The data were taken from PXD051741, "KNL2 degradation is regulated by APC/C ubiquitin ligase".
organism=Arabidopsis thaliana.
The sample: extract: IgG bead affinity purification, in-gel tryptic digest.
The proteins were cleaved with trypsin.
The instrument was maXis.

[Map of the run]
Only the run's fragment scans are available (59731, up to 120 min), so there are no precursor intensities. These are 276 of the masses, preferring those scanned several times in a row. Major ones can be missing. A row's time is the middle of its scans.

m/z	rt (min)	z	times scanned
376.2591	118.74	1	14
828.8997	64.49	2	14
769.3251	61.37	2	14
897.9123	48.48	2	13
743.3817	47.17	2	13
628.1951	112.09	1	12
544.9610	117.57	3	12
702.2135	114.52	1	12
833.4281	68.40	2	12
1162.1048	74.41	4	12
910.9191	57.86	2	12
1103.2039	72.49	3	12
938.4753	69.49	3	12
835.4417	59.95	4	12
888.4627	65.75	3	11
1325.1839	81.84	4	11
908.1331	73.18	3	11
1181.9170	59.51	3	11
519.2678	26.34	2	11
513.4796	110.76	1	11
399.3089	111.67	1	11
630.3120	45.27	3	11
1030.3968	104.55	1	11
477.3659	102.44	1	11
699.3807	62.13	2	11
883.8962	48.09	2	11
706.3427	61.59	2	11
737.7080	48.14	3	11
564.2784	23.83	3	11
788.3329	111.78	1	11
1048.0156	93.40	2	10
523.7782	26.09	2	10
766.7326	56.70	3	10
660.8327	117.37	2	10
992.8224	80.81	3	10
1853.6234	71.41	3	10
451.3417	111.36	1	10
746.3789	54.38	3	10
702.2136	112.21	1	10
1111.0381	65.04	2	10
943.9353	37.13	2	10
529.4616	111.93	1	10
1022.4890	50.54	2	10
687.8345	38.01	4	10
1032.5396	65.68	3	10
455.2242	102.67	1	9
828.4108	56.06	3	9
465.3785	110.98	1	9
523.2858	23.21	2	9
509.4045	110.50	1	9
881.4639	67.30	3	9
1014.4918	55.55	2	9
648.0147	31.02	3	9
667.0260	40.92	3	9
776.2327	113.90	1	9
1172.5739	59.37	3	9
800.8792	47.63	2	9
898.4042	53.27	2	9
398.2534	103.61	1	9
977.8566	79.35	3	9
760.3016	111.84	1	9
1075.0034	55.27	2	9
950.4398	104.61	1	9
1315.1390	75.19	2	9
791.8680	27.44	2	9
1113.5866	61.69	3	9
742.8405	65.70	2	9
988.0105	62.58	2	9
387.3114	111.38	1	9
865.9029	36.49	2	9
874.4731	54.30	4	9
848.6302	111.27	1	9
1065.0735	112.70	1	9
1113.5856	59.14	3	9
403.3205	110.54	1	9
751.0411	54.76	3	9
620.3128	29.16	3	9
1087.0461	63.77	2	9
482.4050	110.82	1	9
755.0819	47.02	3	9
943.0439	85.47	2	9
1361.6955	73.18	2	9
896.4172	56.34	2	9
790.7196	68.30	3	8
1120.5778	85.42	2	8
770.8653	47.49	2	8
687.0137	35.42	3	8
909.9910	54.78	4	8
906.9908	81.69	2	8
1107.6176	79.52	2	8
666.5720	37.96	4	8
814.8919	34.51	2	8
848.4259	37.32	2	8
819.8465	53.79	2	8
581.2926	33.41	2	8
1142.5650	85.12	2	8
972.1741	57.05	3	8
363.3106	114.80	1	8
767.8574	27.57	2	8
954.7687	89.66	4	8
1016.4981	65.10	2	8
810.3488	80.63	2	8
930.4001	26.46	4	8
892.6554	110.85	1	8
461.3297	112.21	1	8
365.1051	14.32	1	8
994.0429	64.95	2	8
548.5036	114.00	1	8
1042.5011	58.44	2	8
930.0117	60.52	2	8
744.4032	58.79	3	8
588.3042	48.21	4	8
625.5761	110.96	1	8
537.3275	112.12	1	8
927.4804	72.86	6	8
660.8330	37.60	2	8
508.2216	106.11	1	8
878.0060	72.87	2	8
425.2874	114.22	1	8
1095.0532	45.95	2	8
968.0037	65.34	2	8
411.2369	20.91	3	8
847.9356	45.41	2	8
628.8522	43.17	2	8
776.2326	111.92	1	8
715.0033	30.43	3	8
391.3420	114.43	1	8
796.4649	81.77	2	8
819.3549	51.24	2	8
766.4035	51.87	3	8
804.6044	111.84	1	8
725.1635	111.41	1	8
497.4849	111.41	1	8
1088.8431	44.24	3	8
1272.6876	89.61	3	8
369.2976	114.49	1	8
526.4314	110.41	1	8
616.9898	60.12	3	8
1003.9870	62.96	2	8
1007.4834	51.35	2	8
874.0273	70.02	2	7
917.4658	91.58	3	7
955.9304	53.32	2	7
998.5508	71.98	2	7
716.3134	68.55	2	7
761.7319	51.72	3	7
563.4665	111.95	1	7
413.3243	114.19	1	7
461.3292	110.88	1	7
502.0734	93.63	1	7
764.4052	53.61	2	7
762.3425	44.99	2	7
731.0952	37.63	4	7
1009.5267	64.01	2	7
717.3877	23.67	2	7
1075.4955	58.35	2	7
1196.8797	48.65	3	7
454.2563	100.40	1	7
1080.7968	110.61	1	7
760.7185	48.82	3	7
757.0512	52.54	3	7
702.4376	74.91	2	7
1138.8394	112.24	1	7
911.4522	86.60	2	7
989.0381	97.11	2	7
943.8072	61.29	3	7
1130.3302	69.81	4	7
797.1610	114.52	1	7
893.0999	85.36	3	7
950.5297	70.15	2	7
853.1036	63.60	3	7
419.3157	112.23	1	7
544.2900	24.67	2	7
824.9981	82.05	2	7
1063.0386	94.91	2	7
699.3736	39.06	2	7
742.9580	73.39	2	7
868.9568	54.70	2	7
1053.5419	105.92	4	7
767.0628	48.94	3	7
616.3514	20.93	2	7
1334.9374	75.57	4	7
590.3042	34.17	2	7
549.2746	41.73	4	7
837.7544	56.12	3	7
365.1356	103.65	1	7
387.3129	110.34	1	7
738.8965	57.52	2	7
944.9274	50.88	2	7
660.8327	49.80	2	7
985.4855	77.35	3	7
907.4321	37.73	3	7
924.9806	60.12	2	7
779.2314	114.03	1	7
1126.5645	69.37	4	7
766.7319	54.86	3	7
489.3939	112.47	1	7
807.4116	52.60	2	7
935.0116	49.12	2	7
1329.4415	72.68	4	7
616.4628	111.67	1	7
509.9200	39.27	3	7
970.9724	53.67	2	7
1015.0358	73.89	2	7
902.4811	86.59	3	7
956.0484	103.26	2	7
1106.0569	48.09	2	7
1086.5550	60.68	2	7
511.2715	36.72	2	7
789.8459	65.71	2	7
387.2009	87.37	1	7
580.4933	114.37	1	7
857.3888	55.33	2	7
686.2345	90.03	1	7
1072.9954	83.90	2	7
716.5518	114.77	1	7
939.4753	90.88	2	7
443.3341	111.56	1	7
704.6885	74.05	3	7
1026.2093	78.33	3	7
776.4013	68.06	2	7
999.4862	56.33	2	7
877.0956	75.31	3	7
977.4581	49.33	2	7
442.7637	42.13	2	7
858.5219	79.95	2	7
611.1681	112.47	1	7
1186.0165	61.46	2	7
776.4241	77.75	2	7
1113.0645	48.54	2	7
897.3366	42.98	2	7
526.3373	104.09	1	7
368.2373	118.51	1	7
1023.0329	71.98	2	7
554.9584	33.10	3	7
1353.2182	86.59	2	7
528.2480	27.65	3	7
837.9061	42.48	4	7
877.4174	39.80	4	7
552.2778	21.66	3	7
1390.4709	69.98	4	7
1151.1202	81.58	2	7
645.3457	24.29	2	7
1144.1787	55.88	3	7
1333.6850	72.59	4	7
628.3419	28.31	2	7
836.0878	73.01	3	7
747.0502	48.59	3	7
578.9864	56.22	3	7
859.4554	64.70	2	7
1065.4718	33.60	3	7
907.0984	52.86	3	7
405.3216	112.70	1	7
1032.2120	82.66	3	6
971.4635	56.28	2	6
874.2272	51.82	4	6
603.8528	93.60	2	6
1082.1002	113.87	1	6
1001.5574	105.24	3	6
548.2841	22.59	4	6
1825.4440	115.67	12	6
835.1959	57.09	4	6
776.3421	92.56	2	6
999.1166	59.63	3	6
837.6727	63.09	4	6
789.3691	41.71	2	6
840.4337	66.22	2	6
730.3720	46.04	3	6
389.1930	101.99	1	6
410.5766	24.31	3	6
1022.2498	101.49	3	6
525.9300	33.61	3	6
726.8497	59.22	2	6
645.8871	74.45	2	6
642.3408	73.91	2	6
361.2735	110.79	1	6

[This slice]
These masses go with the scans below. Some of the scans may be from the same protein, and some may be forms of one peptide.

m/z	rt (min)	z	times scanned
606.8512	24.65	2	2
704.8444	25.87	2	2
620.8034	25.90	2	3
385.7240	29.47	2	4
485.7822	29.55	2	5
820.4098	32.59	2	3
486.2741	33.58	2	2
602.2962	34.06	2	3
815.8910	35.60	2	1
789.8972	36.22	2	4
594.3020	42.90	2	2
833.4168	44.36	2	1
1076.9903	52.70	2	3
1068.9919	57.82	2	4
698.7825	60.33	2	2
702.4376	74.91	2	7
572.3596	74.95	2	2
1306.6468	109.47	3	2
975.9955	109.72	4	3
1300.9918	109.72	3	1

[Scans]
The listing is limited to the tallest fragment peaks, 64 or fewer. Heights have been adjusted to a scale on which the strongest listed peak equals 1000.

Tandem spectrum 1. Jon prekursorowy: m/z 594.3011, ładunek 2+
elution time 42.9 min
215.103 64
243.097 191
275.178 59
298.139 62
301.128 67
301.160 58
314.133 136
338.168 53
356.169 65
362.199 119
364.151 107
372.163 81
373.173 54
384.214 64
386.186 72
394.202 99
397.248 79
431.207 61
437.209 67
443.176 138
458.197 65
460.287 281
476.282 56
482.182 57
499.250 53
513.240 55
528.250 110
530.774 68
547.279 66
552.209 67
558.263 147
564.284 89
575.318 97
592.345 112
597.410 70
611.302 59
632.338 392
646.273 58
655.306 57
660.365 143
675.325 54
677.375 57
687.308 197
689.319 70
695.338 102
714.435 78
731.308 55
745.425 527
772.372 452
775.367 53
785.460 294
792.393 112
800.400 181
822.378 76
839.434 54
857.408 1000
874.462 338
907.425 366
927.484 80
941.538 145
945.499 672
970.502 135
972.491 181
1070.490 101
Best hit: [Delta:H(2)C(2)]-SEAELGDALTR (likely, 75%); or something unlisted (unlikely, 25%)
From: 26S proteasome non-ATPase regulatory subunit 2 homolog A (RPN1A, Q9SIV2), if the peptide is right
Ion assignments: 215.103 (a2), 243.097 (b2), 314.133 (b3), 443.176 (b4), 460.287 (y4), 575.318 (y5), 632.338 (y6), 745.425 (y7), 874.462 (y8), 927.484 (y9-18), 945.499 (y9)

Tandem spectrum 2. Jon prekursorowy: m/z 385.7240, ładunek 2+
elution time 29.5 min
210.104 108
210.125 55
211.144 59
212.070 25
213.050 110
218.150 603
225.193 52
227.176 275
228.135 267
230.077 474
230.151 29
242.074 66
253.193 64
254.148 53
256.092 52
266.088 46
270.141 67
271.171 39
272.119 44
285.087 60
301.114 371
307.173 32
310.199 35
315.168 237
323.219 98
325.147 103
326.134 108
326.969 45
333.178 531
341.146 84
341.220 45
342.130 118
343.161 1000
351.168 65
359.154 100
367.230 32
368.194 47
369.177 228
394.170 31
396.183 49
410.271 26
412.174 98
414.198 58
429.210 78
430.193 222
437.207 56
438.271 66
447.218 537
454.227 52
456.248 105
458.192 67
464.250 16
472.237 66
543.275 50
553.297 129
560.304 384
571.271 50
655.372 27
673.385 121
Best hit: PILNDAK (confident, 98%)
From: 26S proteasome non-ATPase regulatory subunit 2 homolog A (RPN1A, Q9SIV2)
Ion assignments: 211.144 (b2), 218.150 (y2), 301.114 (int(NDA)), 315.168 (y3-18), 333.178 (y3), 341.220 (int(ILN)), 343.161 (int(LND)), 414.198 (int(LNDA)), 429.210 (y4-18), 430.193 (y4-17), 438.271 (b4), 447.218 (y4), 456.248 (int(ILND)), 543.275 (y5-17), 553.297 (b5), 560.304 (y5), 655.372 (y6-18), 673.385 (y6)

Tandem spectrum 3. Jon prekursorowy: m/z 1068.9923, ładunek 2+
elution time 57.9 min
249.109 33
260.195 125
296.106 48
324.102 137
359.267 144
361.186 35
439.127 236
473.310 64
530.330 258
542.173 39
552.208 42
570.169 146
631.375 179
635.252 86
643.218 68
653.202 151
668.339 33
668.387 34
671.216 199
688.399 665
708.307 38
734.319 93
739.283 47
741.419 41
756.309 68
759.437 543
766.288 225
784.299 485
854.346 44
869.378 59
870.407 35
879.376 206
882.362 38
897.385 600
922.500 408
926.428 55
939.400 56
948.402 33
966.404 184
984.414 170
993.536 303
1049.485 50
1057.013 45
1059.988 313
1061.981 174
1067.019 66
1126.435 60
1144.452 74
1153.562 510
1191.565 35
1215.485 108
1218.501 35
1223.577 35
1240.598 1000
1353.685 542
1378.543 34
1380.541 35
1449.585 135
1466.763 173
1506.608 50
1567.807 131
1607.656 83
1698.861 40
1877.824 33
Best hit: YC[Carbamidomethyl]DMTLLSC[Carbamidomethyl]AYAGTGNVLK (confident, 99%)
From: 26S proteasome non-ATPase regulatory subunit 2 homolog A (RPN1A, Q9SIV2) (or a close relative)
Ion assignments: 260.195 (y2), 296.106 (a2), 324.102 (b2), 359.267 (y3), 439.127 (b3), 473.310 (y4), 530.330 (y5), 542.173 (a4), 570.169 (b4), 631.375 (y6), 643.218 (a5), 653.202 (b5-18), 668.339 (y13-18^2+), 671.216 (b5), 688.399 (y7), 741.419 (y8-18), 756.309 (a6), 759.437 (y8), 766.288 (b6-18), 784.299 (b6), 879.376 (b7-18), 897.385 (b7), 922.500 (y9), 966.404 (b8-18), 984.414 (b8), 993.536 (y10), 1059.988 (parent-18^2+), 1126.435 (b9-18), 1144.452 (b9), 1153.562 (y11), 1215.485 (b10), 1223.577 (y12-17), 1240.598 (y12), 1353.685 (y13), 1378.543 (b11), 1449.585 (b12), 1466.763 (y14), 1506.608 (b13), 1567.807 (y15), 1607.656 (b14), 1698.861 (y16)

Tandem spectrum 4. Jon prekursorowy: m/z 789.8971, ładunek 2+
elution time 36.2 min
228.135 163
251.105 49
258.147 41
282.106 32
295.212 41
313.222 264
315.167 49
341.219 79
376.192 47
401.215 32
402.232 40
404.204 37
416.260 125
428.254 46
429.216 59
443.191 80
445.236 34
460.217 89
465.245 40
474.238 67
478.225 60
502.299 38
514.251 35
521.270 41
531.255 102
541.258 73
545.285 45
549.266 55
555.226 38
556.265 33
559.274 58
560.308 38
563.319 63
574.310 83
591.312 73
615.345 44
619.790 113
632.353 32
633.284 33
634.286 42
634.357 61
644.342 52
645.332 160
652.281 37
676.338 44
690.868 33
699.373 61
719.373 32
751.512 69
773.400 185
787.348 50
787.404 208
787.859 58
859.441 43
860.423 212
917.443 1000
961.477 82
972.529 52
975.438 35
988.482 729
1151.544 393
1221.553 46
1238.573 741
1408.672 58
Best hit: GLGISYAGSQNDQIR (confident, 99%)
From: 26S proteasome non-ATPase regulatory subunit 2 homolog A (RPN1A, Q9SIV2)
Ion assignments: 228.135 (b3), 251.105 (int(SY)), 258.147 (int(GIS)), 313.222 (a4), 341.219 (b4), 416.260 (y3), 428.254 (b5), 563.319 (a6), 591.312 (b6), 619.790 (y11^2+), 644.342 (b7-18), 645.332 (y5), 676.338 (y12^2+), 719.373 (b8), 773.400 (y6), 860.423 (y7), 917.443 (y8), 988.482 (y9), 1151.544 (y10), 1221.553 (y11-17), 1238.573 (y11), 1408.672 (y13)

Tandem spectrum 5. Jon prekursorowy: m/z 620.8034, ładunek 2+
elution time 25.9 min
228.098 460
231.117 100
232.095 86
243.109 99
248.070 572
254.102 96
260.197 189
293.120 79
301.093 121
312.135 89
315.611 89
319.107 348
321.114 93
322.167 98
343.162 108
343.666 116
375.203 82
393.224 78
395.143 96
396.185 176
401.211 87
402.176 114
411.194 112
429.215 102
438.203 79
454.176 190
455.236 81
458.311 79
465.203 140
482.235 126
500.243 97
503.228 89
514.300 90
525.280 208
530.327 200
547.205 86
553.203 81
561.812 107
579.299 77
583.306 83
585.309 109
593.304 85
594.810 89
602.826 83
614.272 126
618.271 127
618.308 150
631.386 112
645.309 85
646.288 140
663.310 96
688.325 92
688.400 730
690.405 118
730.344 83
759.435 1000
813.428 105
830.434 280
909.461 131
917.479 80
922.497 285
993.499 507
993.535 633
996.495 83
Compared with scan 3, this peptide measures about 896.38 Da lighter. Shared peaks include that scan's y2, y5, y7, y8, y9 and y10. Shifted by that mass: that scan's b9 to 248.070 (b2 here), b10 to 319.107 (b3 here), b12 to 553.203 (b5 here).
Best hit: SC[Carbamidomethyl]AYAGTGNVLK (confident, 99%)
From: 26S proteasome non-ATPase regulatory subunit 2 homolog A (RPN1A, Q9SIV2) (or a close relative)
Ion assignments: 248.070 (b2), 260.197 (y2), 301.093 (b3-18), 319.107 (b3), 530.327 (y5), 553.203 (b5), 688.400 (y7), 759.435 (y8), 922.497 (y9), 993.535 (y10)

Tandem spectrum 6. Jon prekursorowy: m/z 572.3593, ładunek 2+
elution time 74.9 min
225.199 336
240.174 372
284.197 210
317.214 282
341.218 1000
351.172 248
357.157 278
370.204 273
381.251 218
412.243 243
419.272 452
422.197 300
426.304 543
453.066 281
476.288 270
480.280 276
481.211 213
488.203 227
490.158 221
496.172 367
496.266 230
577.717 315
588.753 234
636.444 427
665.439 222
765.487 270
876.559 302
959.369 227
Best hit: PLGLGLLYLGK (likely, 65%); or something unlisted (unlikely, 35%)
From: 26S proteasome non-ATPase regulatory subunit 2 homolog A (RPN1A, Q9SIV2) (or a close relative), if the peptide is right
Ion assignments: 240.174 (a3), 317.214 (y3), 381.251 (b4), 480.280 (y4), 876.559 (y8)

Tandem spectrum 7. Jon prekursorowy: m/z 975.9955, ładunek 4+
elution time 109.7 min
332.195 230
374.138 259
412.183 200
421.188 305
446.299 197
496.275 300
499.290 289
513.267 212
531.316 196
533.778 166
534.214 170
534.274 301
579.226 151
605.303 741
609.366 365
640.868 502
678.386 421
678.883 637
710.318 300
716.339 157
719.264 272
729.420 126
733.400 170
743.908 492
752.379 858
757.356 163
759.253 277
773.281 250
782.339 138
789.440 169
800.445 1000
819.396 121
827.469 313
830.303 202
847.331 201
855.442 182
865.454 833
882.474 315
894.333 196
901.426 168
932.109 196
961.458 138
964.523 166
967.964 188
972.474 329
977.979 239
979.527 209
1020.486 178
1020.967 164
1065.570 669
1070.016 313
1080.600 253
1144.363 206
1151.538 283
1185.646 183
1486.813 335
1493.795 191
Best hit: APLDVIAFASLSLGMIYVGSC[Carbamidomethyl]NEEVAQSIIFALMDR (probable, 90%)
From: 26S proteasome non-ATPase regulatory subunit 2 homolog A (RPN1A, Q9SIV2)
Ion assignments: 332.195 (int(IAF)), 421.188 (y3), 496.275 (b5), 534.274 (y4), 605.303 (y5), 609.366 (b6), 752.379 (y6), 827.469 (b8), 865.454 (y7), 1020.486 (y18^2+), 1065.570 (y9), 1070.016 (y19^2+), 1080.600 (b11-18), 1151.538 (y20^2+), 1185.646 (b12), 1486.813 (b15)

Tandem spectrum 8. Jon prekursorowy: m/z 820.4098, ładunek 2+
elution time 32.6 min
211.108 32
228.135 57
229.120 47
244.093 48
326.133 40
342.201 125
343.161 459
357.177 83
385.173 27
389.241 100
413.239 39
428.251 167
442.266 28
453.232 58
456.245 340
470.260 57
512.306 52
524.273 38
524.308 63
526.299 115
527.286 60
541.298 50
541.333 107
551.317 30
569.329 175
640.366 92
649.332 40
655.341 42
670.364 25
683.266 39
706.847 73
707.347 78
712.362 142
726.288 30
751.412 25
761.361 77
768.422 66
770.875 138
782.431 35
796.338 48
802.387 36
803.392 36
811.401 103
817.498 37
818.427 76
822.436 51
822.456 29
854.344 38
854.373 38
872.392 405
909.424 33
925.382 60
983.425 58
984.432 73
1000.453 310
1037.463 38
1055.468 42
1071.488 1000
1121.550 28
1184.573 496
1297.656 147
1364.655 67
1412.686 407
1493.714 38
Best hit: VQDLLAQC[Carbamidomethyl]GEHLEK (confident, 99%)
From: 26S proteasome non-ATPase regulatory subunit 2 homolog A (RPN1A, Q9SIV2)
Ion assignments: 211.108 (b2-17), 228.135 (b2), 229.120 (int(DL)), 244.093 (int(QD)), 326.133 (b3-17), 342.201 (int(DLL)), 343.161 (b3), 357.177 (int(QDL)), 389.241 (y3), 413.239 (int(DLLA)), 428.251 (a4), 456.245 (b4), 470.260 (int(QDLL)), 526.299 (y4), 541.333 (a5), 551.317 (b5-18), 569.329 (b5), 640.366 (b6), 649.332 (y11^2+), 655.341 (y5), 706.847 (y12^2+), 707.347 (y12^2+ M+1), 712.362 (y6), 768.422 (b7), 770.875 (y13^2+), 811.401 (parent-18^2+), 872.392 (y7), 983.425 (y8-17), 1000.453 (y8), 1071.488 (y9), 1184.573 (y10), 1297.656 (y11), 1364.655 (b12), 1412.686 (y12), 1493.714 (b13)

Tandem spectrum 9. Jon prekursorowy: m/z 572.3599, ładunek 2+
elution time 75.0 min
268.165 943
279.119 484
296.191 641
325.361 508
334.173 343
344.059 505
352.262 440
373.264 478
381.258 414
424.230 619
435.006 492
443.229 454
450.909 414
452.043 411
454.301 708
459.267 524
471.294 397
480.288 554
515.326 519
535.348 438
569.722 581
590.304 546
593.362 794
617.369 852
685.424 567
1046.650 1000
Best hit: PLGLGLLYLGK (likely, 70%); or something unlisted (unlikely, 30%)
From: 26S proteasome non-ATPase regulatory subunit 2 homolog A (RPN1A, Q9SIV2) (or a close relative), if the peptide is right
Ion assignments: 268.165 (b3), 480.288 (y4), 515.326 (y10-17^2+), 593.362 (y5), 1046.650 (y10)

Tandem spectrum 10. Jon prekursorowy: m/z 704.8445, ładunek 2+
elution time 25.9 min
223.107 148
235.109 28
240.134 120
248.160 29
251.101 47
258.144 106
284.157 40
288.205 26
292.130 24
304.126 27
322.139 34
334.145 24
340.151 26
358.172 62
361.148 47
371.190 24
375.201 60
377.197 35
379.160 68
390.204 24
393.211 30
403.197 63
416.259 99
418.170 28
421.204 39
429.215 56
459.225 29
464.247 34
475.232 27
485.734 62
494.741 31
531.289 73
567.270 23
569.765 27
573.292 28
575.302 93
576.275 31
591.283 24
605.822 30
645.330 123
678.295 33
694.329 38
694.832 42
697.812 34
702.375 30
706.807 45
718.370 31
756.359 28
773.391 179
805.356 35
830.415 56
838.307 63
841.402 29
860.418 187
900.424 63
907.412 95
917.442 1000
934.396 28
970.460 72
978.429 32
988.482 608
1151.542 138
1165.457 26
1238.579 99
Compared with scan 4, the neutral mass is about 170.11 Da lighter. Shared peaks include that scan's y3, y5, y6, y7, y8, y9, y10 and y11. Moved by the same mass: that scan's b5 to 258.144 (b3 here), b6 to 421.204 (b4 here).
Best hit: GISYAGSQNDQIR (confident, 99%)
From: 26S proteasome non-ATPase regulatory subunit 2 homolog A (RPN1A, Q9SIV2)
Ion assignments: 223.107 (int(SY-28)), 235.109 (int(YA)), 240.134 (b3-18), 251.101 (int(SY)), 258.144 (b3), 288.205 (y2), 292.130 (int(YAG)), 304.126 (int(SYA-18)), 322.139 (int(SYA)), 379.160 (int(SYAG)), 393.211 (a4), 403.197 (b4-18), 416.259 (y3), 421.204 (b4), 459.225 (y8^2+), 485.734 (y9-18^2+), 494.741 (y9^2+), 531.289 (y4), 567.270 (y10-18^2+), 576.275 (y10^2+), 645.330 (y5), 756.359 (y6-17), 773.391 (y6), 860.418 (y7), 900.424 (y8-17), 917.442 (y8), 970.460 (y9-18), 988.482 (y9), 1151.542 (y10), 1238.579 (y11)

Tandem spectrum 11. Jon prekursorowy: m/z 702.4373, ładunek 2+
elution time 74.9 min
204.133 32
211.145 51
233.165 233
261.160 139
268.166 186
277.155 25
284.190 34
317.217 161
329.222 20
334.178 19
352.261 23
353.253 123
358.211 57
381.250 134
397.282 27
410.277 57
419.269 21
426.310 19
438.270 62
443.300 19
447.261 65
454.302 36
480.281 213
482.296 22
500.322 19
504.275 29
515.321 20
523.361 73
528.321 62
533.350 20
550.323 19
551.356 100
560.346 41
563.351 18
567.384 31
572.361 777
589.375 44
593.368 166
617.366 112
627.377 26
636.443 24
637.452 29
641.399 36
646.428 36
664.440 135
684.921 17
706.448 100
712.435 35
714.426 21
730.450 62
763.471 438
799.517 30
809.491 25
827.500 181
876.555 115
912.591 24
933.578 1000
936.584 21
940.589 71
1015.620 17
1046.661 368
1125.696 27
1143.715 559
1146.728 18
Best hit: FLPLGLGLLYLGK (confident, 99%)
From: 26S proteasome non-ATPase regulatory subunit 2 homolog A (RPN1A, Q9SIV2) (or a close relative)
Ion assignments: 204.133 (y2), 211.145 (int(LP)), 233.165 (a2), 261.160 (b2), 268.166 (int(PLG)), 277.155 (int(LY)), 317.217 (y3), 334.178 (int(YLG)), 358.211 (b3), 381.250 (int(LPLG)), 397.282 (int(LGLL)), 438.270 (int(PLGLG)), 447.261 (int(GLLY)), 480.281 (y4), 500.322 (a5), 515.321 (y10-17^2+), 528.321 (b5), 551.356 (int(PLGLGL)), 572.361 (y11^2+), 593.368 (y5), 641.399 (b6), 706.448 (y6), 763.471 (y7), 876.555 (y8), 933.578 (y9), 1046.661 (y10), 1143.715 (y11)

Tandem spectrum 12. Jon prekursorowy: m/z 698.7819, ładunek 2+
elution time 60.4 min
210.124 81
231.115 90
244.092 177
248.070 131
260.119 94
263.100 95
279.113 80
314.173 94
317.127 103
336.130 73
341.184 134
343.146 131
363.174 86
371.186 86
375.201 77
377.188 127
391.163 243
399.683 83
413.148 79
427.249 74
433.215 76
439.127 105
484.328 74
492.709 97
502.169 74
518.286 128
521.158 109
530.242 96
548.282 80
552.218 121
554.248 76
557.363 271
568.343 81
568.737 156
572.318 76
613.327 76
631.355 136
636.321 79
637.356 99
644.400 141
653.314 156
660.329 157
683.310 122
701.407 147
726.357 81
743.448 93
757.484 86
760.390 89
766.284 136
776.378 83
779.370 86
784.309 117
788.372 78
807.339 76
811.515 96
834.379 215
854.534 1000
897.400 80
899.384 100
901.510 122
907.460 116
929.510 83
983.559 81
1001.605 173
Compared with scan 3, the neutral mass is about 740.42 Da lighter. Recurring here: scan 3's b3, b6 and b7. Moved by the same mass: that scan's y11 to 413.148 (y3 here), y14 to 726.357 (y6 here).
Best hit: YC[Carbamidomethyl]DMTLLSC[Carbamidomethyl]AY (likely, 70%); or something unlisted (unlikely, 30%)
From: 26S proteasome non-ATPase regulatory subunit 2 homolog A (RPN1A, Q9SIV2) (or a close relative), if the peptide is right
Ion assignments: 413.148 (y3), 439.127 (b3), 726.357 (y6), 766.284 (b6-18), 784.309 (b6), 897.400 (b7)

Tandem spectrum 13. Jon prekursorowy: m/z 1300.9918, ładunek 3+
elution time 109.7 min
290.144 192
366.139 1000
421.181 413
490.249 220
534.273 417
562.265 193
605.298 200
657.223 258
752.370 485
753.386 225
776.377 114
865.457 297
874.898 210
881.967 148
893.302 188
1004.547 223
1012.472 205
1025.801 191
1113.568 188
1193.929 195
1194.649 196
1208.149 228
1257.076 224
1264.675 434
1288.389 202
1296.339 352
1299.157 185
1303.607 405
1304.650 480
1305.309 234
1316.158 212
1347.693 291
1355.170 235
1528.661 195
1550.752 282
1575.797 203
The same neutral mass as scan 7, in a different charge state and at about the same time. The peaks in common include scan 7's y3, y4, y5, y6 and y7.
Best hit: APLDVIAFASLSLGMIYVGSC[Carbamidomethyl]NEEVAQSIIFALMDR (possible, 60%); or something unlisted (possible, 40%)
From: 26S proteasome non-ATPase regulatory subunit 2 homolog A (RPN1A, Q9SIV2), if the peptide is right
Ion assignments: 290.144 (y2), 421.181 (y3), 534.273 (y4), 605.298 (y5), 752.370 (y6), 865.457 (y7), 1264.675 (y11)

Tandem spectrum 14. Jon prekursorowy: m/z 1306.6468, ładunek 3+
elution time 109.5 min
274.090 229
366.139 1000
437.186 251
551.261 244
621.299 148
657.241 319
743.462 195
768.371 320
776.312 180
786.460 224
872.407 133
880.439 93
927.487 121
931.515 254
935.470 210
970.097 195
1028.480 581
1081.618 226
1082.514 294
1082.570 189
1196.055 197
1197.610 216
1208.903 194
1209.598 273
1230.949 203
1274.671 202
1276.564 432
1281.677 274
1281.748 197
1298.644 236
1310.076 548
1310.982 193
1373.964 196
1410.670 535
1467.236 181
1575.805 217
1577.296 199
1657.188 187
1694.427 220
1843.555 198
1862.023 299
Best hit: not identified

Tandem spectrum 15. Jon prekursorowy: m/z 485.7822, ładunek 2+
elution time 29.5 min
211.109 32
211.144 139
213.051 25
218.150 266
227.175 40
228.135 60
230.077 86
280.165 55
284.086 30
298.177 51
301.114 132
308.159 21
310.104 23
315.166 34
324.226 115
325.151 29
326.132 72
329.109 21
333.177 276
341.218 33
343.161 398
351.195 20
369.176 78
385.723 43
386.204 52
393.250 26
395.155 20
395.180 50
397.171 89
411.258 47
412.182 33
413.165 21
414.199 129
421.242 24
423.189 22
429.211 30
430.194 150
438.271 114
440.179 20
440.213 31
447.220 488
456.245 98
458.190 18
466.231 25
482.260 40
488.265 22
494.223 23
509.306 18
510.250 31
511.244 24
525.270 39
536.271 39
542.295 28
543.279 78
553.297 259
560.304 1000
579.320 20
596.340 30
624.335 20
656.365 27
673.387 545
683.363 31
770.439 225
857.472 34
Compared with scan 2, this peptide measures about 200.12 Da heavier. Recurring here: scan 2's y2, y3, y4, y5 and y6. Shifted by that mass: scan 2's b2 to 411.258 (b4 here).
Best hit: LSPILNDAK (confident, 99%)
From: 26S proteasome non-ATPase regulatory subunit 2 homolog A (RPN1A, Q9SIV2)
Ion assignments: 211.144 (int(PI)), 218.150 (y2), 227.175 (int(IL)), 228.135 (int(LN)), 230.077 (int(ND)), 280.165 (b3-18), 298.177 (b3), 301.114 (int(NDA)), 315.166 (y3-18), 324.226 (int(PIL)), 333.177 (y3), 341.218 (int(ILN)), 343.161 (int(LND)), 385.723 (y7^2+), 393.250 (b4-18), 411.258 (b4), 414.199 (int(LNDA)), 429.211 (y4-18), 430.194 (y4-17), 438.271 (int(PILN)), 447.220 (y4), 456.245 (int(ILND)), 542.295 (y5-18), 543.279 (y5-17), 553.297 (int(PILND)), 560.304 (y5), 624.335 (int(PILNDA)), 656.365 (y6-17), 673.387 (y6), 770.439 (y7), 857.472 (y8)

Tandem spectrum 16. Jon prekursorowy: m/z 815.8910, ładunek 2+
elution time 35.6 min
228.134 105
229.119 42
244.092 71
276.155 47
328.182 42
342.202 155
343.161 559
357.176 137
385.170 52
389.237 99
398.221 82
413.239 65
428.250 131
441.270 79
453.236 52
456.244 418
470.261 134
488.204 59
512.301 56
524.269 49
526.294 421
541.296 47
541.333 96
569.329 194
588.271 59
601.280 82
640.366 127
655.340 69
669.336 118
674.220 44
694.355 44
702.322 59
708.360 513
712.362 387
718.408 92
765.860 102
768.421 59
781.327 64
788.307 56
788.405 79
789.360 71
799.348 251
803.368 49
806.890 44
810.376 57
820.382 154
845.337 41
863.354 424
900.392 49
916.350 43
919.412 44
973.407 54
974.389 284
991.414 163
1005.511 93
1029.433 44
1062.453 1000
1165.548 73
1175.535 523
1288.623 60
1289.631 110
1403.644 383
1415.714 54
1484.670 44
Compared with scan 8, the neutral mass is about 9.04 Da lighter. Shared peaks include scan 8's b4, b5, b6, b7, y3, y4, y5 and y6. Moved by the same mass: scan 8's b13 to 1484.670, y7 to 863.354, y8 to 991.414, y9 to 1062.453, y10 to 1175.535.
Best hit: VQDLLAQC[Trioxidation]GEHLEK (probable, 90%)
From: 26S proteasome non-ATPase regulatory subunit 2 homolog A (RPN1A, Q9SIV2)
Ion assignments: 228.134 (b2), 229.119 (int(DL)), 244.092 (int(QD)), 276.155 (y2), 342.202 (int(DLL)), 343.161 (b3), 357.176 (int(QDL)), 389.237 (y3), 413.239 (int(DLLA)), 428.250 (a4), 456.244 (b4), 470.261 (int(QDLL)), 526.294 (y4), 541.333 (a5), 569.329 (b5), 588.271 (y10^2+), 640.366 (b6), 655.340 (y5), 694.355 (y6-18), 702.322 (y12^2+), 712.362 (y6), 768.421 (b7), 806.890 (parent-18^2+), 845.337 (y7-18), 863.354 (y7), 919.412 (b8), 973.407 (y8-18), 974.389 (y8-17), 991.414 (y8), 1062.453 (y9), 1175.535 (y10), 1288.623 (y11), 1403.644 (y12), 1484.670 (b13)

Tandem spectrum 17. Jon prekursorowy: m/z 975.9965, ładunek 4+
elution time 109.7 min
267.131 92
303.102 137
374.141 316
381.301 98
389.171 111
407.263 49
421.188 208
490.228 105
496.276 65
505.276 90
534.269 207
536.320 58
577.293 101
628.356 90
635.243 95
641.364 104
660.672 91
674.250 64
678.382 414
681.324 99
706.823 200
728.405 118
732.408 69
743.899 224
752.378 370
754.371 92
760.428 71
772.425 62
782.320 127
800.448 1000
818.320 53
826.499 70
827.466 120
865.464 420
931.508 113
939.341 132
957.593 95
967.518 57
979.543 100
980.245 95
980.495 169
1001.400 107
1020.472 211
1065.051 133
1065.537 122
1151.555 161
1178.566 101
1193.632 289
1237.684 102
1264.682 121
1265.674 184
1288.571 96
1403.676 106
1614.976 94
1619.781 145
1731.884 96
Same precursor as scan 7 and at about the same time. Shared peaks include that scan's b5, b8, y3, y4, y6, y7, y18^2+ and y20^2+.
Best hit: APLDVIAFASLSLGMIYVGSC[Carbamidomethyl]NEEVAQSIIFALMDR (probable, 90%)
From: 26S proteasome non-ATPase regulatory subunit 2 homolog A (RPN1A, Q9SIV2)
Ion assignments: 421.188 (y3), 496.276 (b5), 534.269 (y4), 752.378 (y6), 827.466 (b8), 865.464 (y7), 967.518 (b10-18), 1020.472 (y18^2+), 1151.555 (y20^2+), 1193.632 (y10), 1264.682 (y11)

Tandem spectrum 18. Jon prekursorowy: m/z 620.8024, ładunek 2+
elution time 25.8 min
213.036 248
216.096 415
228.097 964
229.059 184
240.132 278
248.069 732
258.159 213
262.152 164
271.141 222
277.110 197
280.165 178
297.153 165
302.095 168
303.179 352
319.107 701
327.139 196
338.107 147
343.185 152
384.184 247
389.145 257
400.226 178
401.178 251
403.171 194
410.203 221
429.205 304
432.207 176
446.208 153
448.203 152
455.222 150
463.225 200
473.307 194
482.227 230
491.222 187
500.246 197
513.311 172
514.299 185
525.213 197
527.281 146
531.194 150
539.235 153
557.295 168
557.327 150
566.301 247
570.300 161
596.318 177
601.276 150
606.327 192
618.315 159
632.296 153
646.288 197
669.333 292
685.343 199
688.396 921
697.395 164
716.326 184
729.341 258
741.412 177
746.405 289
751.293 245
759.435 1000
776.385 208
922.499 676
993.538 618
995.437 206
The same precursor as scan 5 and at about the same time. Recurring here: that scan's b2, b3, y7, y8, y9 and y10.
Best hit: SC[Carbamidomethyl]AYAGTGNVLK (probable, 85%); or something unlisted (unlikely, 15%)
From: 26S proteasome non-ATPase regulatory subunit 2 homolog A (RPN1A, Q9SIV2) (or a close relative)
Ion assignments: 216.096 (int(GTG)), 248.069 (b2), 271.141 (int(GNV)), 319.107 (b3), 473.307 (y4), 688.396 (y7), 759.435 (y8), 922.499 (y9), 993.538 (y10)

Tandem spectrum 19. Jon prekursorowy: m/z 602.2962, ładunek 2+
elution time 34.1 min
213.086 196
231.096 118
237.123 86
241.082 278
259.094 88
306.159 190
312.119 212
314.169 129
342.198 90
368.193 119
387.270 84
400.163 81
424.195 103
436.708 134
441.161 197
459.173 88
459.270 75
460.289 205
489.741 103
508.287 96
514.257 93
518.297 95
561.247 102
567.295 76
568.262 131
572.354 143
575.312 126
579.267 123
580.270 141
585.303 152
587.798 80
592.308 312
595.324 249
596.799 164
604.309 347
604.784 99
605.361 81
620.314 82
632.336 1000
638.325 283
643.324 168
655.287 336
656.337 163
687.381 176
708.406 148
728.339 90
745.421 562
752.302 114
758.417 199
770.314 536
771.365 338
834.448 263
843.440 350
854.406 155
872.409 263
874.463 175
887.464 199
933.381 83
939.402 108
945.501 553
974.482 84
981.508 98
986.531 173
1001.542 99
Best hit: [Acetyl]-SEAELGDALTR (possible, 60%); or something unlisted (possible, 40%)
From: 26S proteasome non-ATPase regulatory subunit 2 homolog A (RPN1A, Q9SIV2), if the peptide is right
Ion assignments: 231.096 (a2), 241.082 (b2-18), 259.094 (b2), 312.119 (b3-18), 314.169 (int(AEL)), 441.161 (b4-18), 459.173 (b4), 460.289 (y4), 575.312 (y5), 632.336 (y6), 745.421 (y7), 874.463 (y8), 945.501 (y9)

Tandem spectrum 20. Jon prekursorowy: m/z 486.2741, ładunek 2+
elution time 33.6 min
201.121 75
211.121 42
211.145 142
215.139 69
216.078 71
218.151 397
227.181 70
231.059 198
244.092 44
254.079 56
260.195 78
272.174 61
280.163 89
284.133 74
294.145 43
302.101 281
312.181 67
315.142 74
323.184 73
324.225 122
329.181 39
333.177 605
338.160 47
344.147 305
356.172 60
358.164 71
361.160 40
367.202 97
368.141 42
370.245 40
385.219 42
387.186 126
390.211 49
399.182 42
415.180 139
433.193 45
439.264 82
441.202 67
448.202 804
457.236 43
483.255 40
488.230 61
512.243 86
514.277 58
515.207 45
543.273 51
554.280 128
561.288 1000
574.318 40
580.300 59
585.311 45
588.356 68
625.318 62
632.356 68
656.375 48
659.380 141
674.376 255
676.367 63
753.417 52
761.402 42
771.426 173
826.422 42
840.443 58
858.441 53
Compared with scan 15, the neutral mass is about 0.98 Da heavier. Shared peaks include that scan's y2 and y3. Shifted by that mass: scan 15's y4 to 448.202, y5 to 561.288, y6 to 674.376, y7 to 771.426, y8 to 858.441.
Best hit: LSPILN[Deamidated]DAK (confident, 99%)
From: 26S proteasome non-ATPase regulatory subunit 2 homolog A (RPN1A, Q9SIV2)
Ion assignments: 201.121 (b2), 211.145 (int(PI)), 218.151 (y2), 231.059 (int(N[Deamidated]D)), 280.163 (b3-18), 302.101 (int(N[Deamidated]DA)), 329.181 (y6-17^2+), 333.177 (y3), 344.147 (int(LN[Deamidated]D)), 415.180 (int(LN[Deamidated]DA)), 448.202 (y4), 543.273 (y5-18), 554.280 (int(PILN[Deamidated]D)), 561.288 (y5), 625.318 (int(PILN[Deamidated]DA)), 674.376 (y6), 753.417 (y7-18), 771.426 (y7), 840.443 (y8-18), 858.441 (y8)

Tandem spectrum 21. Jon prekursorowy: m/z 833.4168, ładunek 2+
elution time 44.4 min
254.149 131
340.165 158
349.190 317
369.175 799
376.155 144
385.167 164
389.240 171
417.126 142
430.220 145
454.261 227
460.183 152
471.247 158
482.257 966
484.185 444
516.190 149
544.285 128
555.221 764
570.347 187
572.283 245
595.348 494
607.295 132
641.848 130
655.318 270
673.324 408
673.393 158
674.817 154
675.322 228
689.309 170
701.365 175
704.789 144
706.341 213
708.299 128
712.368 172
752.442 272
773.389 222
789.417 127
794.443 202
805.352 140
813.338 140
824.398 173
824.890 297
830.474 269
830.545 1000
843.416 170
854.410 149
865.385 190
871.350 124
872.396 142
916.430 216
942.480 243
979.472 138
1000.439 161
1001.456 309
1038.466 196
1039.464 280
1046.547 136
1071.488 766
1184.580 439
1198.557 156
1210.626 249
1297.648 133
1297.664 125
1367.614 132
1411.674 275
Compared with scan 8, the neutral mass is about 26.01 Da heavier. The peaks in common include scan 8's y3, y6, y7, y8, y9, y10 and y11. Moved by the same mass: scan 8's b2 to 254.149, b3 to 369.175, b4 to 482.257, b5 to 595.348, b7 to 794.443.
Best hit: [Delta:H(2)C(2)]-VQDLLAQC[Carbamidomethyl]GEHLEK (probable, 90%)
From: 26S proteasome non-ATPase regulatory subunit 2 homolog A (RPN1A, Q9SIV2)
Ion assignments: 254.149 (b2), 369.175 (b3), 389.240 (y3), 482.257 (b4), 595.348 (b5), 712.368 (y6), 794.443 (b7), 824.398 (parent-18^2+), 824.890 (parent-17^2+), 872.396 (y7), 1000.439 (y8), 1071.488 (y9), 1184.580 (y10), 1297.664 (y11)

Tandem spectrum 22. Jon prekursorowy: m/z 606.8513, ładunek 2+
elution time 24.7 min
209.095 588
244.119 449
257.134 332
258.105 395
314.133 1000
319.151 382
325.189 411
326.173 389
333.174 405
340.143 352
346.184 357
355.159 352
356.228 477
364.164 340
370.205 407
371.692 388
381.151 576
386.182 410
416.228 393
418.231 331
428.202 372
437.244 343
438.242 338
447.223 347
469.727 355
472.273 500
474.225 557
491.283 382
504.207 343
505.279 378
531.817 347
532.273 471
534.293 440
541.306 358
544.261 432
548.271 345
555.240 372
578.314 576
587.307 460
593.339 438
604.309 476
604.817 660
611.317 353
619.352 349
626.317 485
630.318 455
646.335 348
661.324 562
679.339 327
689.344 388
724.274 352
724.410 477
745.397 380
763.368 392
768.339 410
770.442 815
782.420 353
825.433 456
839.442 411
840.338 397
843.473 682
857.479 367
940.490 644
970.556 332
Relative to scan 15, the neutral mass is about 242.14 Da heavier. Recurring here: that scan's y3, y4, y7 and y8.
Best hit: NKLSPILNDAK (probable, 90%)
From: 26S proteasome non-ATPase regulatory subunit 2 homolog A (RPN1A, Q9SIV2)
Ion assignments: 333.174 (y3), 356.228 (b3), 447.223 (y4), 541.306 (y10-17^2+), 770.442 (y7), 857.479 (y8), 970.556 (y9)

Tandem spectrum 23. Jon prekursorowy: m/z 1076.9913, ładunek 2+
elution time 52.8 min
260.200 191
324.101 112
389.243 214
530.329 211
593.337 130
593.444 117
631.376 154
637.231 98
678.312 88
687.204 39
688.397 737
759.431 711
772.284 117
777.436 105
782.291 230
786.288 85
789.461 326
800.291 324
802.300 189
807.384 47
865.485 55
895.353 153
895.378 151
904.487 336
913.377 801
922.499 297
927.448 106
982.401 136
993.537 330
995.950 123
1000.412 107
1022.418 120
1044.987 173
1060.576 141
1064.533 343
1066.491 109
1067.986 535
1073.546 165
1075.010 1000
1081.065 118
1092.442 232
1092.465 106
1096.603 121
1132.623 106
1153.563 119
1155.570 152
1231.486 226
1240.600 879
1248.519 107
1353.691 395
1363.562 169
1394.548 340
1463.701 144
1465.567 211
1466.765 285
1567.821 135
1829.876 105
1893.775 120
Compared with scan 3, this peptide measures about 16.00 Da heavier. Recurring here: that scan's y8, y9, y10, y11, y12, y13, y14 and y15. Moved by the same mass: scan 3's b5 to 687.204, b6 to 800.291, b7 to 913.377, b8 to 1000.412, b10 to 1231.486.
Best hit: YC[Carbamidomethyl]DM[Oxidation]TLLSC[Carbamidomethyl]AYAGTGNVLK (confident, 99%)
From: 26S proteasome non-ATPase regulatory subunit 2 homolog A (RPN1A, Q9SIV2) (or a close relative)
Ion assignments: 260.200 (y2), 324.101 (b2), 530.329 (y5), 631.376 (y6), 687.204 (b5), 688.397 (y7), 759.431 (y8), 782.291 (b6-18), 800.291 (b6), 895.378 (b7-18), 904.487 (y9-18), 913.377 (b7), 922.499 (y9), 982.401 (b8-18), 993.537 (y10), 1000.412 (b8), 1044.987 (parent-64^2+), 1067.986 (parent-18^2+), 1153.563 (y11), 1231.486 (b10), 1240.600 (y12), 1353.691 (y13), 1394.548 (b11), 1465.567 (b12), 1466.765 (y14), 1567.821 (y15), 1829.876 (y17), 1893.775 (b17)

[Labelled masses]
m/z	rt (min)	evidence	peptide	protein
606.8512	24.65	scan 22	NKLSPILNDAK	RPN1A
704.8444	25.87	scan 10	GISYAGSQNDQIR	RPN1A
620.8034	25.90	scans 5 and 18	SC[Carbamidomethyl]AYAGTGNVLK	RPN1A (or a close relative)
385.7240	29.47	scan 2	PILNDAK	RPN1A
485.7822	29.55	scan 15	LSPILNDAK	RPN1A
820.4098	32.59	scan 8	VQDLLAQC[Carbamidomethyl]GEHLEK	RPN1A
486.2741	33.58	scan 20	LSPILN[Deamidated]DAK	RPN1A
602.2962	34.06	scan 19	[Acetyl]-SEAELGDALTR (uncertain)	RPN1A, if the peptide is right
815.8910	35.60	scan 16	VQDLLAQC[Trioxidation]GEHLEK	RPN1A
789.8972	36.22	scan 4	GLGISYAGSQNDQIR	RPN1A
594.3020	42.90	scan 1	[Delta:H(2)C(2)]-SEAELGDALTR (uncertain)	RPN1A, if the peptide is right
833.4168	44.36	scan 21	[Delta:H(2)C(2)]-VQDLLAQC[Carbamidomethyl]GEHLEK	RPN1A
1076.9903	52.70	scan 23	YC[Carbamidomethyl]DM[Oxidation]TLLSC[Carbamidomethyl]AYAGTGNVLK	RPN1A (or a close relative)
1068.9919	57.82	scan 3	YC[Carbamidomethyl]DMTLLSC[Carbamidomethyl]AYAGTGNVLK	RPN1A (or a close relative)
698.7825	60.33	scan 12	YC[Carbamidomethyl]DMTLLSC[Carbamidomethyl]AY (uncertain)	RPN1A (or a close relative), if the peptide is right
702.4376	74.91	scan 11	FLPLGLGLLYLGK	RPN1A (or a close relative)
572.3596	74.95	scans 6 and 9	PLGLGLLYLGK (uncertain)	RPN1A (or a close relative), if the peptide is right
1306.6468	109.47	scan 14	unlabelled	-
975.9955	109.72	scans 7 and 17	APLDVIAFASLSLGMIYVGSC[Carbamidomethyl]NEEVAQSIIFALMDR	RPN1A
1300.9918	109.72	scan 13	APLDVIAFASLSLGMIYVGSC[Carbamidomethyl]NEEVAQSIIFALMDR (uncertain)	RPN1A, if the peptide is right

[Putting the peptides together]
- Scans 2, 3, 4, 5, 7, 8, 10, 11, 15, 16, 17, 18, 20, 21, 22 and 23: 10 peptides of 26S proteasome non-ATPase regulatory subunit 2 homolog A (RPN1A, Q9SIV2). These scans cover residues 489-550, 562-574 and 595-627 of its 891 residues. 3 of the peptides could also come from a close relative. Scans 1, 6, 9, 12, 13 and 19 may belong here too.